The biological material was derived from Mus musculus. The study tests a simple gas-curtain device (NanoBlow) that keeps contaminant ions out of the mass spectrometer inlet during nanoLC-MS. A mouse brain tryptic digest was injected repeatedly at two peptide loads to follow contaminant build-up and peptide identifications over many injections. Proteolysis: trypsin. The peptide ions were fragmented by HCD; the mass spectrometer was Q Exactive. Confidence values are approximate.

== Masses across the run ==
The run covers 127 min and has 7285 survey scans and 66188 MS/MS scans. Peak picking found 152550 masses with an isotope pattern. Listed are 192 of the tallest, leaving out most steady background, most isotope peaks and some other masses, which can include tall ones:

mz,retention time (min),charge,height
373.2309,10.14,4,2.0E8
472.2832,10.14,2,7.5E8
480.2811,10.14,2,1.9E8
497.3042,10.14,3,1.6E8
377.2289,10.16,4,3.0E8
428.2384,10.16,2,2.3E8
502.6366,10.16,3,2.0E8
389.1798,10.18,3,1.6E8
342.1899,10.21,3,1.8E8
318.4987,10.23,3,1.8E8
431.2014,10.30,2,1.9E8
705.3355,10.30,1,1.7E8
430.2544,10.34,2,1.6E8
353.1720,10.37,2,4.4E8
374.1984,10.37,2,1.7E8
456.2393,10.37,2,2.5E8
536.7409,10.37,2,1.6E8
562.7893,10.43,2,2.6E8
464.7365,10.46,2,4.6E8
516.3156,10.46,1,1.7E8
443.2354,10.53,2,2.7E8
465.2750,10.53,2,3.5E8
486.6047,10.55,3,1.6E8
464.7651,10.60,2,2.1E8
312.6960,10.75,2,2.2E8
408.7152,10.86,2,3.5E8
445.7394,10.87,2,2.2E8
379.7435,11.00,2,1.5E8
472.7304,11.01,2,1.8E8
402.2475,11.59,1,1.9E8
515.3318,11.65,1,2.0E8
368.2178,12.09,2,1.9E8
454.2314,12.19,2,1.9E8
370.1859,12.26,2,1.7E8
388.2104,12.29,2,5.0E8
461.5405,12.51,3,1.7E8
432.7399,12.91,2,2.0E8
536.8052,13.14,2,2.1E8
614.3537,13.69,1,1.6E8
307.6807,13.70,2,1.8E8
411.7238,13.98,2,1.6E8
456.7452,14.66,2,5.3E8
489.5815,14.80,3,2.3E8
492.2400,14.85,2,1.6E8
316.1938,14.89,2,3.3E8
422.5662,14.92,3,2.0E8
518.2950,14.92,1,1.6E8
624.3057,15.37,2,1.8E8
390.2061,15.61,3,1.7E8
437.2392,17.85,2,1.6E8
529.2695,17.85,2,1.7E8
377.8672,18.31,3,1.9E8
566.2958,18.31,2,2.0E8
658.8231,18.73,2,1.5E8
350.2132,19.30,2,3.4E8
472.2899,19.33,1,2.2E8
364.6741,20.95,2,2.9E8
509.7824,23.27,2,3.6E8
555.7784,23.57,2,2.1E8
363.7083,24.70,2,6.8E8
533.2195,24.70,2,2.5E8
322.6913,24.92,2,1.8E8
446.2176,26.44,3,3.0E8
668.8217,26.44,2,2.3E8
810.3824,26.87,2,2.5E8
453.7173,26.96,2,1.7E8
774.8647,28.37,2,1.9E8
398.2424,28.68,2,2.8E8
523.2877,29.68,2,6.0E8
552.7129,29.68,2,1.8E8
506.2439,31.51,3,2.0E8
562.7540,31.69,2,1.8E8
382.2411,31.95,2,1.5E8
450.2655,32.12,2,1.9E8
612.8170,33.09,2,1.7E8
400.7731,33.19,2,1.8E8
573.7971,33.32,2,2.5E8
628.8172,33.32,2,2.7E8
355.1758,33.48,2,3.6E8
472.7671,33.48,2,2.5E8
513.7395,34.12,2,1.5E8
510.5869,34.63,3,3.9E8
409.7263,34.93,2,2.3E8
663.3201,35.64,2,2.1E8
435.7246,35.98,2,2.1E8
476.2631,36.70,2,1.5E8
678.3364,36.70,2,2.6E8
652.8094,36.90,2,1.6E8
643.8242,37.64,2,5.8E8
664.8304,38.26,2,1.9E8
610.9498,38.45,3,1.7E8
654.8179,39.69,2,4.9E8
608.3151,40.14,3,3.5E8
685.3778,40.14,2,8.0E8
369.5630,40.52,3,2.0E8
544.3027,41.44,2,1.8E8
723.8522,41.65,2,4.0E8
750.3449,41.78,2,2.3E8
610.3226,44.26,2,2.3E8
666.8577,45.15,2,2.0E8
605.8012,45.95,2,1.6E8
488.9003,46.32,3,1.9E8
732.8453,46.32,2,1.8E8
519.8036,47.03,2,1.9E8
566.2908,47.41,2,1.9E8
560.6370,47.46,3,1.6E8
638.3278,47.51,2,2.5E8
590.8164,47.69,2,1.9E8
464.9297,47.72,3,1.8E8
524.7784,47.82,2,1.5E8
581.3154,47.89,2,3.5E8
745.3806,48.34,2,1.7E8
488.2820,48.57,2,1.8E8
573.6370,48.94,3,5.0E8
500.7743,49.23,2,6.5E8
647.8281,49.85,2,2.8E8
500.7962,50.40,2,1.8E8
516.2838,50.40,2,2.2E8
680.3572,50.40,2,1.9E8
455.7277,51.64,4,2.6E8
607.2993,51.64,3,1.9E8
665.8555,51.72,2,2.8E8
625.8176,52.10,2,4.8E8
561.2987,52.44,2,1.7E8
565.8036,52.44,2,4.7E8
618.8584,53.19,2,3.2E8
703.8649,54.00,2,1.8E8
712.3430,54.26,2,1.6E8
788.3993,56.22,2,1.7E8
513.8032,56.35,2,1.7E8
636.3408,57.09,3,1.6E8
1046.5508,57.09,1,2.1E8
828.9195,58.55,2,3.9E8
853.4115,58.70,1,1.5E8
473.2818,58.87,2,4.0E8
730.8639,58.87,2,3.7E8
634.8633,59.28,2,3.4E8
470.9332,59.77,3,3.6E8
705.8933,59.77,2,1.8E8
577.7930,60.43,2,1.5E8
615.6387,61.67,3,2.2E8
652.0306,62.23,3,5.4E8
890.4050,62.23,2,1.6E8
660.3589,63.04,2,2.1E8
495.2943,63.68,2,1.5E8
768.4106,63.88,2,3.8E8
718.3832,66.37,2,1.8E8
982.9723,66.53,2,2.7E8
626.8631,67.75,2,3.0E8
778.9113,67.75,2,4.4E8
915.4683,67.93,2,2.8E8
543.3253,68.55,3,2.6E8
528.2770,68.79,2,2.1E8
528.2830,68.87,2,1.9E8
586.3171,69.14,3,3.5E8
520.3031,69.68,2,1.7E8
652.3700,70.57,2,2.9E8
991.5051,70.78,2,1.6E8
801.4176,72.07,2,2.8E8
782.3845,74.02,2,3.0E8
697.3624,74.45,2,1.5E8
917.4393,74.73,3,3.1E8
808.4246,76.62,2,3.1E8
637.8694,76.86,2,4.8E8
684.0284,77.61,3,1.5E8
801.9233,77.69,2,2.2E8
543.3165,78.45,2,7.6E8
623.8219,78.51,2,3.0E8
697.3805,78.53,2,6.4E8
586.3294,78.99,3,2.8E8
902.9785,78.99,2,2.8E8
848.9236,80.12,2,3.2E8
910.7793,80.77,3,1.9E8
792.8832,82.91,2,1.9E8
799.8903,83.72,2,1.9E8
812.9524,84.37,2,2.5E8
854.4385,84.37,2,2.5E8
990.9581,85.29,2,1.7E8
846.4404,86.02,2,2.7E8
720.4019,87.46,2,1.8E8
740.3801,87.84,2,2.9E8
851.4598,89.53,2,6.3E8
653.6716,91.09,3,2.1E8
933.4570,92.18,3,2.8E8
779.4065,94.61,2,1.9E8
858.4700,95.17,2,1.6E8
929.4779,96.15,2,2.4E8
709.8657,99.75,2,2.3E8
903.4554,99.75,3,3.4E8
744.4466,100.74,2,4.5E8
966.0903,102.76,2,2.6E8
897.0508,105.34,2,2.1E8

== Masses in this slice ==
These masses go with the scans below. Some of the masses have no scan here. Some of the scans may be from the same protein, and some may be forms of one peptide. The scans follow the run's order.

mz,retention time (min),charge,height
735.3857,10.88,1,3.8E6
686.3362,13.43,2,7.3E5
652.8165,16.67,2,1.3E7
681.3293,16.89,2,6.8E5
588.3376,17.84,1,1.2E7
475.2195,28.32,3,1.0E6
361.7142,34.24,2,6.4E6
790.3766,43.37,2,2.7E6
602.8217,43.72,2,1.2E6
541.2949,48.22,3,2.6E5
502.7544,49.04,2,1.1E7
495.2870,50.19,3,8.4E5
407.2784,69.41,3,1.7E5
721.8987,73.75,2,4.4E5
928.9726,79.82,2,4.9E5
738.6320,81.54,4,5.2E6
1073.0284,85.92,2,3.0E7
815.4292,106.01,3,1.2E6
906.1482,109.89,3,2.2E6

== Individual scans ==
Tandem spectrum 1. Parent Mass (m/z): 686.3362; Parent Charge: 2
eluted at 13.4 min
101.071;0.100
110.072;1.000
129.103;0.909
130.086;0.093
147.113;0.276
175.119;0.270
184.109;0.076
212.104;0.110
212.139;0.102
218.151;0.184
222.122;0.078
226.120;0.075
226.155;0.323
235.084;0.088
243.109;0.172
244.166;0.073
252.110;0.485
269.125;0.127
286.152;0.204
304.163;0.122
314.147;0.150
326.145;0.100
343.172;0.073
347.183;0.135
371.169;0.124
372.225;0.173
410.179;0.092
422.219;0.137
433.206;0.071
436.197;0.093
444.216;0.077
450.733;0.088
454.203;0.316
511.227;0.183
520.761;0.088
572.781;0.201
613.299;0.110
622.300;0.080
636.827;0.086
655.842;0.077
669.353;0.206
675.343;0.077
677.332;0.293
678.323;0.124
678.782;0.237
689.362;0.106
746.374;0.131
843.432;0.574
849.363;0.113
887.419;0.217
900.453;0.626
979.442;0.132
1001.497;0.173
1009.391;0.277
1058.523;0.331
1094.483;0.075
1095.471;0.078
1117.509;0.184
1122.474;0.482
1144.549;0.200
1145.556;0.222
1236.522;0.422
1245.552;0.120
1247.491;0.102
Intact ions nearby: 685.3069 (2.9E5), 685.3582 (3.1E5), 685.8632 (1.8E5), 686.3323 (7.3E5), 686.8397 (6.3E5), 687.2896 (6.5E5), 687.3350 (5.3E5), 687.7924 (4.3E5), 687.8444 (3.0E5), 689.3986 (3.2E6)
Ranked matches:
1. GAGGAGTGPGGGGSGGVAK, 99%
Explained peaks: 101.071 -> a2 | 129.103 -> y1-H2O | 130.086 -> y1-NH3 | 147.113 -> y1 | 212.104 -> int GPG | 218.151 -> y2 | 243.109 -> b4 | 269.125 -> int GPGG | 286.152 -> a5 | 314.147 -> b5 | 326.145 -> int PGGGG | 343.172 -> a6 | 371.169 -> b6 | 422.219 -> y11++ | 450.733 -> y12++ | 454.203 -> b7-H2O | 511.227 -> b8-H2O | 520.761 -> y14-H2O++ | 613.299 -> y17-H2O++ | 622.300 -> y17++ | 677.332 -> prec-H2O++ | 689.362 -> y9 | 746.374 -> y10 | 843.432 -> y11 | 900.453 -> y12 | 1001.497 -> y13 | 1058.523 -> y14

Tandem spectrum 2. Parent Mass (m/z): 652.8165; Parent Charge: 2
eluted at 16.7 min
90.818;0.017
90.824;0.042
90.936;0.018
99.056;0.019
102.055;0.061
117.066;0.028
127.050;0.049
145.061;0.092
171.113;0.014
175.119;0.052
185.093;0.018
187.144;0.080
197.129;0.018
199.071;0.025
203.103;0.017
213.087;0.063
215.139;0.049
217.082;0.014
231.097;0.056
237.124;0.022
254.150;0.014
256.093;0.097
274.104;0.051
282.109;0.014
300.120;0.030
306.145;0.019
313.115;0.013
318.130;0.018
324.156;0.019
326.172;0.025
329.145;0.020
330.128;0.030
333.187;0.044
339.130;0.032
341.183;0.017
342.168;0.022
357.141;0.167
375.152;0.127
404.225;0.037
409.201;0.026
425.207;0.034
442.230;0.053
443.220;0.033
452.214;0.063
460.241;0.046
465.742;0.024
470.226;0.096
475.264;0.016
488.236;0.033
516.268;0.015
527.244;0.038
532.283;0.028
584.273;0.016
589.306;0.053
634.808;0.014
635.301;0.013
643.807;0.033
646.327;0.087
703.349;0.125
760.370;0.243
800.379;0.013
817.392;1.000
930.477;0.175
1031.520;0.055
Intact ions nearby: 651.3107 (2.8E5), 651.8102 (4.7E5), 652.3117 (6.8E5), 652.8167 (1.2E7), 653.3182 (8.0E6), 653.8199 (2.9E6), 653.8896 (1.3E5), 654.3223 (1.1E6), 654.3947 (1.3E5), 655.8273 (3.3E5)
Ranked matches:
1. GSETLGGGGGGAAGTR, 99%
Explained peaks: 102.055 -> E immonium | 117.066 -> a2 | 127.050 -> b2-H2O | 145.061 -> b2 | 171.113 -> int LG | 175.119 -> y1 | 187.144 -> int TL-CO | 197.129 -> int TL-H2O | 199.071 -> int SE-H2O | 203.103 -> int ET-CO | 213.087 -> int ET-H2O | 215.139 -> int TL | 217.082 -> int SE | 231.097 -> int ET | 256.093 -> b3-H2O | 274.104 -> b3 | 300.120 -> int SET-H2O | 318.130 -> int SET | 333.187 -> y3 | 357.141 -> b4-H2O | 375.152 -> b4 | 404.225 -> y4 | 409.201 -> y11++ | 460.241 -> a5 | 465.742 -> y12++ | 470.226 -> b5-H2O | 475.264 -> y5 | 488.236 -> b5 | 516.268 -> y13++ | 527.244 -> b6-H2O | 532.283 -> y6 | 584.273 -> b7-H2O | 589.306 -> y7 | 643.807 -> prec-H2O++ | 646.327 -> y8 | 703.349 -> y9 | 760.370 -> y10 | 817.392 -> y11 | 930.477 -> y12 | 1031.520 -> y13

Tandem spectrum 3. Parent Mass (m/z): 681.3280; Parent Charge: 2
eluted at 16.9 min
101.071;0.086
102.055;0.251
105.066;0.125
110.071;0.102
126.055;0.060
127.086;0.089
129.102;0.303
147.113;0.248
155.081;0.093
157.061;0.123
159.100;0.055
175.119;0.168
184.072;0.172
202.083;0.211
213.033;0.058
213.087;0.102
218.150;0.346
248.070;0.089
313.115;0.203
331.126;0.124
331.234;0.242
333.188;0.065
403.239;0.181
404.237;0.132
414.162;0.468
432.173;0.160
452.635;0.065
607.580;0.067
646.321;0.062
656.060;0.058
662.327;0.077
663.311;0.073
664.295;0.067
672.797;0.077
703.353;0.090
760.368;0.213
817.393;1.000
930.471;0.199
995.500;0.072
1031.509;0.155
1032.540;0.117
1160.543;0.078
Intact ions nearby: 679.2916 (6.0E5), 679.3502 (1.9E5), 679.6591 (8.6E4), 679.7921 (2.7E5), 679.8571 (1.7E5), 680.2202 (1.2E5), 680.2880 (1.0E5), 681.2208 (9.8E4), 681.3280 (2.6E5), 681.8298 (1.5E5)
Against scan 2, the neutral mass is about 57.02 Da heavier. Recurring here: scan 2's y1, y3, y8, y9, y10, y11, y12 and y13. Moved by the same mass: that scan's b2 to 202.083, b3 to 331.126, b4 to 432.173.
Ranked matches:
1. [Carbamidomethyl]-GSETLGGGGGGAAGTR, 70%
Explained peaks: 102.055 -> E immonium | 175.119 -> y1 | 184.072 -> b2-H2O | 202.083 -> b2 | 313.115 -> b3-H2O | 331.126 -> b3 | 333.188 -> y3 | 414.162 -> b4-H2O | 432.173 -> b4 | 646.321 -> y8 | 703.353 -> y9 | 760.368 -> y10 | 817.393 -> y11 | 930.471 -> y12 | 1031.509 -> y13 | 1160.543 -> y14

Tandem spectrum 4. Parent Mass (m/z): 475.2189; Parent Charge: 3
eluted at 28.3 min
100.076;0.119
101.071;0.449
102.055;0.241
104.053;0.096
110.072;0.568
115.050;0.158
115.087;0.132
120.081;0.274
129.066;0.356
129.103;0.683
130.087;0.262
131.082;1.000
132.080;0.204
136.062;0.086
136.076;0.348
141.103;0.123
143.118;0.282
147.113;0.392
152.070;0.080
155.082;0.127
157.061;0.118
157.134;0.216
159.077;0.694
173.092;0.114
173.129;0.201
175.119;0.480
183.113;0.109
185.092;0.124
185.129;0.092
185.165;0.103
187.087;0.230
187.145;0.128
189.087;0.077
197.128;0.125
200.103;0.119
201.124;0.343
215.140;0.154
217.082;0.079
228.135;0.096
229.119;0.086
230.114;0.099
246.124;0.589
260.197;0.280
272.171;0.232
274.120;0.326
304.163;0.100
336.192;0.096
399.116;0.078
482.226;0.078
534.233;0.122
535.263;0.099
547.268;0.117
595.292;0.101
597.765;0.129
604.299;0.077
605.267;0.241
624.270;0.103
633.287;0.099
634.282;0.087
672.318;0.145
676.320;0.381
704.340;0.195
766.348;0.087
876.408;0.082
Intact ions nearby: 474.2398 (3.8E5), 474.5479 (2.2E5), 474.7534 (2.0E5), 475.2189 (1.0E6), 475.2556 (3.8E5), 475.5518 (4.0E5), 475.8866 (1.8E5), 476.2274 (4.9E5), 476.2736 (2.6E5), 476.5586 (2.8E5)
Ranked matches:
1. SAAGSSSGFHSW[Oxidation]AR, 70%
Explained peaks: 110.072 -> H immonium | 120.081 -> F immonium | 131.082 -> a2 | 159.077 -> b2 | 175.119 -> y1 | 200.103 -> int AAG | 230.114 -> b3 | 482.226 -> y8++ | 535.263 -> y4 | 597.765 -> y11++ | 633.287 -> y12++ | 672.318 -> y5 | 876.408 -> y7

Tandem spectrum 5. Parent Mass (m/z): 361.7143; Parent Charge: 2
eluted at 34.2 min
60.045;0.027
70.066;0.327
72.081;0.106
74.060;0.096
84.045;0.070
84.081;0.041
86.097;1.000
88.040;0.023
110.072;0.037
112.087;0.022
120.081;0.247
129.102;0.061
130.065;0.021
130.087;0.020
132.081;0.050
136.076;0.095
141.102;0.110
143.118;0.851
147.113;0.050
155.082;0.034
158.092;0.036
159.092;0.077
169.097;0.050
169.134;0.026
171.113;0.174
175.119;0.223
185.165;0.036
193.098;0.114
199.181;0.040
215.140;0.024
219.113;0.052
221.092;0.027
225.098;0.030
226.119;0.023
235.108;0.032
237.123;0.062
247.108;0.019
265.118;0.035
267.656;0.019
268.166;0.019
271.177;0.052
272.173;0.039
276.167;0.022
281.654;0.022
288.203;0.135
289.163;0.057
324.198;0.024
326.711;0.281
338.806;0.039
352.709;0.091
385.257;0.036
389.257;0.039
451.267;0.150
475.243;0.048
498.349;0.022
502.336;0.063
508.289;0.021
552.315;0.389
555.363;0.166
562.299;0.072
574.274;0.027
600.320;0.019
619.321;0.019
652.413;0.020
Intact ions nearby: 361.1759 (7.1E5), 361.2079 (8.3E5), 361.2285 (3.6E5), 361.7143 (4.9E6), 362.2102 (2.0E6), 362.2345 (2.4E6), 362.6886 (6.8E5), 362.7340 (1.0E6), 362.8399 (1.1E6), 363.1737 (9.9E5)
Ranked matches:
1. GLPGPPGK, 65%
Explained peaks: 70.066 -> P immonium | 84.081 -> K-NH3 immonium | 86.097 -> L/I immonium | 129.102 -> y1-H2O | 130.087 -> y1-NH3 | 143.118 -> a2 | 147.113 -> y1 | 155.082 -> int PG | 171.113 -> b2 | 268.166 -> b3 | 352.709 -> prec-H2O++ | 552.315 -> y6

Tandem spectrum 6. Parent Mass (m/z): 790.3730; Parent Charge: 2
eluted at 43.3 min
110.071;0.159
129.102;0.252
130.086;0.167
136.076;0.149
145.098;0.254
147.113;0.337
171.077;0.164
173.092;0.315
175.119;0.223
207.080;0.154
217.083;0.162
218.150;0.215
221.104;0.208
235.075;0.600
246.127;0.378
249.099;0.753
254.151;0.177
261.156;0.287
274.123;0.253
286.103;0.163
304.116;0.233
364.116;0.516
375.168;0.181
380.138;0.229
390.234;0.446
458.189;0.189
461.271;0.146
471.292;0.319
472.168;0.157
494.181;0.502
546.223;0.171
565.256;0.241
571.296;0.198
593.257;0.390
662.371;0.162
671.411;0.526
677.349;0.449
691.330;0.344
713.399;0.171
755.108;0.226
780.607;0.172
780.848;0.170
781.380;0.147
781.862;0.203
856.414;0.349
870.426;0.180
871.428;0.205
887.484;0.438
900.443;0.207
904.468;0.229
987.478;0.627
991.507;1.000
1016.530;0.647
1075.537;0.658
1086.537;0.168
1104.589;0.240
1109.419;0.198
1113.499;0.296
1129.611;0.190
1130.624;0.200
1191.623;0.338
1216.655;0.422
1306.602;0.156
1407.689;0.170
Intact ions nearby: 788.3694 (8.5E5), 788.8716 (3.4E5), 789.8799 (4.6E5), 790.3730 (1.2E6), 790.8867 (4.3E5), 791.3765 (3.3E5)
Ranked matches:
1. Q[Ammonia-loss]HMNVSGEENPLNK, 60%
2. QHMN[Ammonia-loss]VSGEENPLNK, 10%
The site of the modification is ambiguous.
Explained peaks, assuming the first: 110.071 -> H immonium | 129.102 -> y1-H2O | 130.086 -> y1-NH3 | 147.113 -> y1 | 221.104 -> a2 | 249.099 -> b2 | 261.156 -> y2 | 380.138 -> b3 | 471.292 -> y4 | 494.181 -> b4 | 565.256 -> a5 | 593.257 -> b5 | 900.443 -> y8 | 987.478 -> y9 | 1086.537 -> y10 | 1109.419 -> b10

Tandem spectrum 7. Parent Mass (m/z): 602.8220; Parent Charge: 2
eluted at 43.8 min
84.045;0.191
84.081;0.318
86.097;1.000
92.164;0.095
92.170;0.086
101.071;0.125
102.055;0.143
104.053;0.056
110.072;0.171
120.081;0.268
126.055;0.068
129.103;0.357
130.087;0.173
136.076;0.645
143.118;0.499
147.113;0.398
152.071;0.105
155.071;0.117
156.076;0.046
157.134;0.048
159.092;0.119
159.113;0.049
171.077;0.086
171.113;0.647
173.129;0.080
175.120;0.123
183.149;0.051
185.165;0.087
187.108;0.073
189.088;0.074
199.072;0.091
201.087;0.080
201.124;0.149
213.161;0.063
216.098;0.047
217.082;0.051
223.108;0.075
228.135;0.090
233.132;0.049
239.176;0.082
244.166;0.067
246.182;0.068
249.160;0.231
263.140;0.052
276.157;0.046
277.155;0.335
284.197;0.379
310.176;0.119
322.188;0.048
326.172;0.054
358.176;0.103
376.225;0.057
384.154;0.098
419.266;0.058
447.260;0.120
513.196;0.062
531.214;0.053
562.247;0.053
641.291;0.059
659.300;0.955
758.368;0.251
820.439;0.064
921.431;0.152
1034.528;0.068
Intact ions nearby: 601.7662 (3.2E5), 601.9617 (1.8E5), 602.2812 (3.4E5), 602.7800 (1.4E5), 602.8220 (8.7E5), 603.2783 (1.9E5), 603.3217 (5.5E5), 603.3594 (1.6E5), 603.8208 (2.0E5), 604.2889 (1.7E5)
Ranked matches:
1. AVLYVPGNDEK, 99%
Explained peaks: 84.045 -> E-H2O immonium | 84.081 -> K-NH3 immonium | 86.097 -> L/I immonium | 102.055 -> E immonium | 129.103 -> y1-H2O | 130.087 -> y1-NH3 | 136.076 -> Y immonium | 143.118 -> a2 | 147.113 -> y1 | 171.113 -> b2 | 185.165 -> int VL-CO | 213.161 -> int VL | 249.160 -> int LY-CO | 263.140 -> int YV | 276.157 -> y2 | 277.155 -> int LY | 284.197 -> b3 | 376.225 -> int VLY | 384.154 -> int PGND | 419.266 -> a4 | 447.260 -> b4 | 513.196 -> int PGNDE | 562.247 -> y5 | 641.291 -> y6-H2O | 659.300 -> y6 | 758.368 -> y7 | 921.431 -> y8

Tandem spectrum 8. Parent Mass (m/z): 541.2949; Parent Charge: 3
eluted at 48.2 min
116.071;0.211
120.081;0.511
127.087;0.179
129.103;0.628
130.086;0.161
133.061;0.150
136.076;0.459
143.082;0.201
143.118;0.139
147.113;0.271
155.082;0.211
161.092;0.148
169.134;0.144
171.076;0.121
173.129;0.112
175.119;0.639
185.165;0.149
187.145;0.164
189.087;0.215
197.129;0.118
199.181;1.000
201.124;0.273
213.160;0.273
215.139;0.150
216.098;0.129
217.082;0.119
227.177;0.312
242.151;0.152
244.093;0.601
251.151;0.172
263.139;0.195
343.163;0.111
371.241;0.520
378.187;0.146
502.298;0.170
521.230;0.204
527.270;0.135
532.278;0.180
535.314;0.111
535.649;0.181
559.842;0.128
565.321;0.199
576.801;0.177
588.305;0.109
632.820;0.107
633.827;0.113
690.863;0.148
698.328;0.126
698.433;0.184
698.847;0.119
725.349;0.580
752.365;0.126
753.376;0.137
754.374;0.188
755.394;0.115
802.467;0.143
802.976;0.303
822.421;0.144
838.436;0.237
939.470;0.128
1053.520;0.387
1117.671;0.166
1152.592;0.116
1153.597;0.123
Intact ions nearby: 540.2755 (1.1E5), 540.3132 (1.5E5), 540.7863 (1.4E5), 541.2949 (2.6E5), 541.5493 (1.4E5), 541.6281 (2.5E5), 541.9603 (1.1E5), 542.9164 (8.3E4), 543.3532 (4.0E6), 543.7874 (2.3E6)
Ranked matches:
1. LLDQVNTIC[Carbamidomethyl]GHPVR, 99%
Explained peaks: 175.119 -> y1 | 199.181 -> a2 | 227.177 -> b2 | 343.163 -> int DQV | 371.241 -> y3 | 527.270 -> y9++ | 565.321 -> y5 | 576.801 -> y10++ | 725.349 -> y6 | 838.436 -> y7 | 939.470 -> y8 | 1053.520 -> y9 | 1152.592 -> y10 | 1153.597 -> y10 isotope

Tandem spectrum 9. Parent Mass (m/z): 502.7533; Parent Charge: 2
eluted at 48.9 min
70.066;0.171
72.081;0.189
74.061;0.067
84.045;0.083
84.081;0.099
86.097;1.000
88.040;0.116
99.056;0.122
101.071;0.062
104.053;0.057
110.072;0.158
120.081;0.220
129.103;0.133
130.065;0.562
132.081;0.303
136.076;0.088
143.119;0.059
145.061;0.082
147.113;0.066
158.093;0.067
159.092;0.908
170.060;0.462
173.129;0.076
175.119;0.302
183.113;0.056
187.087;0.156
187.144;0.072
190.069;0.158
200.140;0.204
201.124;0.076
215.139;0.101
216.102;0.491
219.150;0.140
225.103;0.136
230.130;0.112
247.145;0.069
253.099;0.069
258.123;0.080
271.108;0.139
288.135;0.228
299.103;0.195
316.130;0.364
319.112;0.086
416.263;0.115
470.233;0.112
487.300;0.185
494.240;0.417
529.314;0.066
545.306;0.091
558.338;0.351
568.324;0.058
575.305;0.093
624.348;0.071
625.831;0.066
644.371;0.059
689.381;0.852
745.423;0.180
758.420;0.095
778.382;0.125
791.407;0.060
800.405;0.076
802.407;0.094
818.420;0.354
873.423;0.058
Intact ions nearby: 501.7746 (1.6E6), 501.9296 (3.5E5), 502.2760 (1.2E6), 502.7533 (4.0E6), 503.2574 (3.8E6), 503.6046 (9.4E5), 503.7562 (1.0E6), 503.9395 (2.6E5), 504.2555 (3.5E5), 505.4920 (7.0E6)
Ranked matches:
1. WEMAAQLR, 99%
Explained peaks: 84.045 -> E-H2O immonium | 86.097 -> L/I immonium | 101.071 -> Q immonium | 104.053 -> M immonium | 158.093 -> y1-NH3 | 159.092 -> W immonium | 175.119 -> y1 | 288.135 -> a2 | 316.130 -> b2 | 416.263 -> y3 | 487.300 -> y4 | 494.240 -> prec-NH3++ | 558.338 -> y5 | 689.381 -> y6 | 800.405 -> y7-H2O | 818.420 -> y7

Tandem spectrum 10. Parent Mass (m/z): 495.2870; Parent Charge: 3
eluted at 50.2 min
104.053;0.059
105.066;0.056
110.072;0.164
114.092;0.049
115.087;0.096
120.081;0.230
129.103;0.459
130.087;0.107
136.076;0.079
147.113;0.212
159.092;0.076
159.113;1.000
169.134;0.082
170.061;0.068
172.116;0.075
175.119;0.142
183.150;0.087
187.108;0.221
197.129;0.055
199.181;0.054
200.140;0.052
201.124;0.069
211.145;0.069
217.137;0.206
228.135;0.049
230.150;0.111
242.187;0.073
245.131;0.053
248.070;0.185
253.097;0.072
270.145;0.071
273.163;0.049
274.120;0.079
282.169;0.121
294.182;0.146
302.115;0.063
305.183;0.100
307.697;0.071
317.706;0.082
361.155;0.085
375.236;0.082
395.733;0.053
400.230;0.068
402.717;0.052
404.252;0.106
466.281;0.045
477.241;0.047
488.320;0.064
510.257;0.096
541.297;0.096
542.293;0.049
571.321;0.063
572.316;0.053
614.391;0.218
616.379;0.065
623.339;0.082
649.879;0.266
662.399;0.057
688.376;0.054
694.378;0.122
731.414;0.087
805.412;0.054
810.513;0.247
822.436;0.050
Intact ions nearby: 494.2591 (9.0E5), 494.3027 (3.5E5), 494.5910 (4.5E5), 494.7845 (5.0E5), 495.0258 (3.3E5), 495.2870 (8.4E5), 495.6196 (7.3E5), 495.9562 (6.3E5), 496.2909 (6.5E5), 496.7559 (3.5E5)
Ranked matches:
1. KHISPVQALSEFK, 99%
Explained peaks: 110.072 -> H immonium | 120.081 -> F immonium | 129.103 -> y1-H2O | 130.087 -> y1-NH3 | 147.113 -> y1 | 273.163 -> b5-H2O++ | 282.169 -> b5++ | 294.182 -> y2 | 395.733 -> b7++ | 402.717 -> y7-H2O++ | 466.281 -> b4 | 510.257 -> y4 | 623.339 -> y5 | 662.399 -> b6 | 694.378 -> y6 | 805.412 -> y7-NH3 | 822.436 -> y7

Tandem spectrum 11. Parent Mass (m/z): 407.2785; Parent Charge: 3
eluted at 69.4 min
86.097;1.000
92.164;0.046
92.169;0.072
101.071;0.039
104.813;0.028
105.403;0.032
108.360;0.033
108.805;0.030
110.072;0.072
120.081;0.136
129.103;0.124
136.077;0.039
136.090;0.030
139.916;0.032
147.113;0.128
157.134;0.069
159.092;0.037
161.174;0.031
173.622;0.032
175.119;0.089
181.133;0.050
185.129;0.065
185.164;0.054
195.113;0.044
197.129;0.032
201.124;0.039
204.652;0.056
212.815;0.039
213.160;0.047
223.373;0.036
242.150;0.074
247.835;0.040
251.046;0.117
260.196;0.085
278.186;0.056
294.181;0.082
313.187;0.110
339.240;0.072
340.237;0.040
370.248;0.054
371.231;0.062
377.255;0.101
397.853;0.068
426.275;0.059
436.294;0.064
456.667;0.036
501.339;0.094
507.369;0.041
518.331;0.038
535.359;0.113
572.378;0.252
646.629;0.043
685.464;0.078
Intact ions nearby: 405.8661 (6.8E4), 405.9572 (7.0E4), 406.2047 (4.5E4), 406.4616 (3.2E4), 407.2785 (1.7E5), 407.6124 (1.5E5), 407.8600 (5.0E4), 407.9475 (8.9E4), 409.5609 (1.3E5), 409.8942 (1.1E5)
Ranked matches:
1. KLPPVLAIQLK, 99%
Explained peaks: 86.097 -> L/I immonium | 101.071 -> Q immonium | 129.103 -> y1-H2O | 147.113 -> y1 | 157.134 -> int LA-CO | 185.129 -> int LA | 185.164 -> int VL-CO | 195.113 -> int PP | 197.129 -> int PV | 213.160 -> int VL | 242.150 -> int IQ | 260.196 -> y2 | 294.181 -> int PPV | 313.187 -> int AIQ | 339.240 -> b3 | 370.248 -> y3-H2O | 371.231 -> y3-NH3 | 426.275 -> int LAIQ | 436.294 -> b4 | 501.339 -> y4 | 507.369 -> a5 | 518.331 -> b5-NH3 | 535.359 -> b5 | 572.378 -> y5 | 685.464 -> y6

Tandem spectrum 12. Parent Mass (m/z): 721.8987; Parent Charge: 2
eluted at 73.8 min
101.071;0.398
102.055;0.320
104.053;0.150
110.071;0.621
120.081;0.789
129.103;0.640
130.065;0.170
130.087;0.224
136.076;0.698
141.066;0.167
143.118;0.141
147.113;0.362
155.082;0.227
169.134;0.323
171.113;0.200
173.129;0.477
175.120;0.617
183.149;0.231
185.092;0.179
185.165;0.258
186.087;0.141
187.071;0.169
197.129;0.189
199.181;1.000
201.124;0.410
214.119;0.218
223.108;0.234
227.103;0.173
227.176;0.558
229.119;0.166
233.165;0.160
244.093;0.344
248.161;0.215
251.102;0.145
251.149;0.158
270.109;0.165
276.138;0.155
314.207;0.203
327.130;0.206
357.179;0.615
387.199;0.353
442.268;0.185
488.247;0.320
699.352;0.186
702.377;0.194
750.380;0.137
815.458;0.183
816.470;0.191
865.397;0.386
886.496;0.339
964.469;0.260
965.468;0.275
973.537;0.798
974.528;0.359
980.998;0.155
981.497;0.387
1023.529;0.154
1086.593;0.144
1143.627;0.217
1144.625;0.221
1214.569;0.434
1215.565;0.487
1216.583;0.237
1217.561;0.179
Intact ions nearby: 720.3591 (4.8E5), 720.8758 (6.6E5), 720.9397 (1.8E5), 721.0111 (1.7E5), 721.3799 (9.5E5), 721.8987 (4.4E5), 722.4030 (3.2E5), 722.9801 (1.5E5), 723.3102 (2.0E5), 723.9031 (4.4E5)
Ranked matches:
1. ADIGISALTITPDR, 99%
Explained peaks: 175.120 -> y1 | 187.071 -> b2 | 357.179 -> b4 | 387.199 -> y3 | 488.247 -> y4 | 702.377 -> y6 | 815.458 -> y7 | 886.496 -> y8 | 973.537 -> y9 | 1143.627 -> y11 | 1144.625 -> y11 isotope

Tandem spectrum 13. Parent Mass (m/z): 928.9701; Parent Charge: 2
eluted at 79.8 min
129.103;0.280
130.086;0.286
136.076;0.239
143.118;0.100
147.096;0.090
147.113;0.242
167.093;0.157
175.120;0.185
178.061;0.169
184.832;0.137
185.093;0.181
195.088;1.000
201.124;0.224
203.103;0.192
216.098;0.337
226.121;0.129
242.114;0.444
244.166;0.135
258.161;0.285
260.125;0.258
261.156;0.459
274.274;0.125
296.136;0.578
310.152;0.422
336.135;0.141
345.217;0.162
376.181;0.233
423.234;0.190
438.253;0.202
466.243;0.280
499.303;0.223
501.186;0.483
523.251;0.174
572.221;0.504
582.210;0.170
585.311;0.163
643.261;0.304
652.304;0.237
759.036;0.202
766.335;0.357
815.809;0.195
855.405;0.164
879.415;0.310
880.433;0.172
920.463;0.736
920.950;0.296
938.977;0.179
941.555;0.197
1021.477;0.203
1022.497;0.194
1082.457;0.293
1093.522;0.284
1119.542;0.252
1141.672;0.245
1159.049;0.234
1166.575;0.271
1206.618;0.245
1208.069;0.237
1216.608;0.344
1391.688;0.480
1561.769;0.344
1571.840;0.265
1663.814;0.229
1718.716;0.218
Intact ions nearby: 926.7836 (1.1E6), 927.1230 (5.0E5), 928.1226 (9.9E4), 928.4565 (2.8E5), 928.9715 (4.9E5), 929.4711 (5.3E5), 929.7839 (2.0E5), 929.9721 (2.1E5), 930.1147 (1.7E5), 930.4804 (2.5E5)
Ranked matches:
1. GHTGIGELAAALNEFDNK, 99%
Explained peaks: 129.103 -> y1-H2O | 130.086 -> y1-NH3 | 147.113 -> y1 | 167.093 -> a2 | 195.088 -> b2 | 261.156 -> y2 | 296.136 -> b3 | 376.181 -> y3 | 466.243 -> b5 | 523.251 -> y4 | 652.304 -> b7 | 766.335 -> y6 | 879.415 -> y7 | 920.463 -> prec-NH3++ | 1021.477 -> y9 | 1391.688 -> y13 | 1561.769 -> y15

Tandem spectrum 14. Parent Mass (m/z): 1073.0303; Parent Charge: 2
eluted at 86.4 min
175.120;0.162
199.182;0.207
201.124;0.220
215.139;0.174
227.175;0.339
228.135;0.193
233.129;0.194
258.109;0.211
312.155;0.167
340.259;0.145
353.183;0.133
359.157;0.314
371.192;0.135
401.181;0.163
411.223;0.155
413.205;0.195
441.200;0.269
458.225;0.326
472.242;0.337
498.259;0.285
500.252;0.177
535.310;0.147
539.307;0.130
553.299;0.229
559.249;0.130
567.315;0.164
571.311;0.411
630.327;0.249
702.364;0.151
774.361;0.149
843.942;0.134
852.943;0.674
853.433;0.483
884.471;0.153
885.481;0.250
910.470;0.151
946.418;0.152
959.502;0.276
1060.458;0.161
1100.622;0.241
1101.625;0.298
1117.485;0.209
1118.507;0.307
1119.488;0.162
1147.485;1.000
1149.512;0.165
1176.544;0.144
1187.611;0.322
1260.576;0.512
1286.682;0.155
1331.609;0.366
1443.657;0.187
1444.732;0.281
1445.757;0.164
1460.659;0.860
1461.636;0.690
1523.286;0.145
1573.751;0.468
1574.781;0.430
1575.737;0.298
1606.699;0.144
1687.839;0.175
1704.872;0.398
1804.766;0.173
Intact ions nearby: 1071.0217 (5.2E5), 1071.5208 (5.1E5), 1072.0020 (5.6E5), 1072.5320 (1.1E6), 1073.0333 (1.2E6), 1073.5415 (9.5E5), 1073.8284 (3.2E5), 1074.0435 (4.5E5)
Ranked matches:
1. VTEQLIEAISNGDFESYTK picked at isotope +1, 90%
Explained peaks: 201.124 -> b2 | 312.155 -> b3-H2O | 353.183 -> int EQL-H2O | 359.157 -> int TEQ | 371.192 -> int EQL | 411.223 -> y3 | 441.200 -> b4-NH3 | 458.225 -> b4 | 472.242 -> int TEQL | 498.259 -> y4 | 553.299 -> b5-H2O | 571.311 -> b5 | 774.361 -> y6 | 884.471 -> b8 | 885.481 -> b8 isotope | 946.418 -> y8 | 1060.458 -> y9 | 1147.485 -> y10 | 1260.576 -> y11 | 1331.609 -> y12 | 1460.659 -> y13 | 1573.751 -> y14

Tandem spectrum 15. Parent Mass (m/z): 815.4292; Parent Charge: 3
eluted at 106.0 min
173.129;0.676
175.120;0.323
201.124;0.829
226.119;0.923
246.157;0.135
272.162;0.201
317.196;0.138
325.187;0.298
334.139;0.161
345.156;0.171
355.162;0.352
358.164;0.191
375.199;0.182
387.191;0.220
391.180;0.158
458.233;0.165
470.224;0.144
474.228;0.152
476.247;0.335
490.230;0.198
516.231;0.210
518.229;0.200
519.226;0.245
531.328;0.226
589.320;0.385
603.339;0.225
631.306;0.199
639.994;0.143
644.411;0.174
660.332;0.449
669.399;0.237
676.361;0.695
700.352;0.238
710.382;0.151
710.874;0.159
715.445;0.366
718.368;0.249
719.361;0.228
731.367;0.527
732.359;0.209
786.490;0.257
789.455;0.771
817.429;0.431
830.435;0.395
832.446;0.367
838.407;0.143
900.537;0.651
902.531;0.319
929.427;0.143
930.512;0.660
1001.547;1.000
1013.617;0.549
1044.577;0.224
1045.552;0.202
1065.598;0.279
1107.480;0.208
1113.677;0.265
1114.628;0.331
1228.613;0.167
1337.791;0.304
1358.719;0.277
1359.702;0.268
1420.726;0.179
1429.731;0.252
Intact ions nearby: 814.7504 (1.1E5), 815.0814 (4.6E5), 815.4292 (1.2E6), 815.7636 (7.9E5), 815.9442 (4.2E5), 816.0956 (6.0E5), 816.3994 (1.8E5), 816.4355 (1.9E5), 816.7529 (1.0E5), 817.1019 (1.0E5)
Ranked matches:
1. M[Oxidation]AATQIDSLC[Carbamidomethyl]PQVINAALTLAAR, 99%
Explained peaks: 175.120 -> y1 | 226.119 -> b3-CH4SO | 246.157 -> y2 | 317.196 -> y3 | 519.226 -> b5 | 531.328 -> y5 | 644.411 -> y6 | 669.399 -> y13++ | 715.445 -> y7 | 786.490 -> y8 | 900.537 -> y9 | 929.427 -> b9-H2O | 1013.617 -> y10 | 1107.480 -> b10 | 1337.791 -> y13

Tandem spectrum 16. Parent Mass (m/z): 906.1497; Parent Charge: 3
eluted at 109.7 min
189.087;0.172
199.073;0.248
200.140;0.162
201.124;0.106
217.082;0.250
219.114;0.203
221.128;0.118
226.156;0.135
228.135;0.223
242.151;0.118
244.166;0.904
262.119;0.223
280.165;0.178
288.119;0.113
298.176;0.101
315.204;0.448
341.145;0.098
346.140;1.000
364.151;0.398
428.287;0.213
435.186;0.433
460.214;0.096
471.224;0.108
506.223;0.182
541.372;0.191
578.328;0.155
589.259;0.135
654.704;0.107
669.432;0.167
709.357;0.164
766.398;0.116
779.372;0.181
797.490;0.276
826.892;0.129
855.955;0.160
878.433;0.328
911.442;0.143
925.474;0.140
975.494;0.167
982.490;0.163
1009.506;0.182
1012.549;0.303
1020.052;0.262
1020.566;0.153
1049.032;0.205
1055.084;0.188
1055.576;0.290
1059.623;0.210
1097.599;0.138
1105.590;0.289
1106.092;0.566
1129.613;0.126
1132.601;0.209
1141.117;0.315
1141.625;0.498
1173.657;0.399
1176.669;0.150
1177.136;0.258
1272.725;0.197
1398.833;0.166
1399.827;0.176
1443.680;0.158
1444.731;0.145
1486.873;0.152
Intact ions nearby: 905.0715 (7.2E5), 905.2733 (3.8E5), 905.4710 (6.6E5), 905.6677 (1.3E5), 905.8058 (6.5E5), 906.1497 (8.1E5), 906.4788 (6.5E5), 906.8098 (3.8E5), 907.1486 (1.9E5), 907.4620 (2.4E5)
Ranked matches:
1. DTFAATASQLHSN[Deamidated]VVNYVQQILAPK, 85%
2. DTFAATASQ[Deamidated]LHSNVVNYVQQILAPK, 5%
The site of the modification is ambiguous.
Explained peaks, assuming the first: 189.087 -> a2 | 199.073 -> b2-H2O | 200.140 -> int VQ-CO | 217.082 -> b2 | 219.114 -> int FA | 226.156 -> y2-H2O | 228.135 -> int VQ | 242.151 -> int QL | 244.166 -> y2 | 298.176 -> y3-NH3 | 315.204 -> y3 | 346.140 -> b3-H2O | 364.151 -> b3 | 428.287 -> y4 | 435.186 -> b4 | 506.223 -> b5 | 541.372 -> y5 | 589.259 -> b6-H2O | 669.432 -> y6 | 797.490 -> y7 | 855.955 -> y15++ | 1020.052 -> y18++ | 1055.576 -> y19++ | 1059.623 -> y9 | 1106.092 -> y20++ | 1132.601 -> y21-H2O++ | 1141.625 -> y21++ | 1173.657 -> y10 | 1177.136 -> y22++ | 1272.725 -> y11

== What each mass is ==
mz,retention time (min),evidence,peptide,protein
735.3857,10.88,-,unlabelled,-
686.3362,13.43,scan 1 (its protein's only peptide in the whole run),GAGGAGTGPGGGGSGGVAK,Shf (rests on one peptide)
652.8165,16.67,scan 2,GSETLGGGGGGAAGTR,Slc6a11
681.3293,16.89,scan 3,[Carbamidomethyl]-GSETLGGGGGGAAGTR (uncertain),"Slc6a11, if the peptide is right"
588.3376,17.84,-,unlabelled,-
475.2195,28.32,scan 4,SAAGSSSGFHSW[Oxidation]AR (uncertain),"Nefh, if the peptide is right"
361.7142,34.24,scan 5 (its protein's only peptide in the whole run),GLPGPPGK (uncertain),"Col10a1 (or a close relative), if the peptide is right (rests on one peptide)"
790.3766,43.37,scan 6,Q[Ammonia-loss]HMNVSGEENPLNK (uncertain),"Rnpep, if the peptide is right"
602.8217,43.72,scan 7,AVLYVPGNDEK,Clybl
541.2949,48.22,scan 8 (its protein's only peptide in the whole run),LLDQVNTIC[Carbamidomethyl]GHPVR,Gpc5 (rests on one peptide)
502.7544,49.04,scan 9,WEMAAQLR,Nefh
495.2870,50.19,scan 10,KHISPVQALSEFK,Ctnna2
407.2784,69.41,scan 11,KLPPVLAIQLK,Usp9x
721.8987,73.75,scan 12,ADIGISALTITPDR,Grid2
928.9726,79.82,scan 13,GHTGIGELAAALNEFDNK,Ctnna2
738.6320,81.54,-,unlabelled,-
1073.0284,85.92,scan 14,VTEQLIEAISNGDFESYTK picked at isotope +1,Camk2a
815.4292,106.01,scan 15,M[Oxidation]AATQIDSLC[Carbamidomethyl]PQVINAALTLAAR,Ctnna2
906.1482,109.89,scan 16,DTFAATASQLHSN[Deamidated]VVNYVQQILAPK (site uncertain),Rnpep

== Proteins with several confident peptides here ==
- Scans 10, 13 and 15: 3 peptides of Catenin alpha-2 (Ctnna2, Q61301). These scans cover residues 269-286, 450-472 and 936-948 of its 953 residues.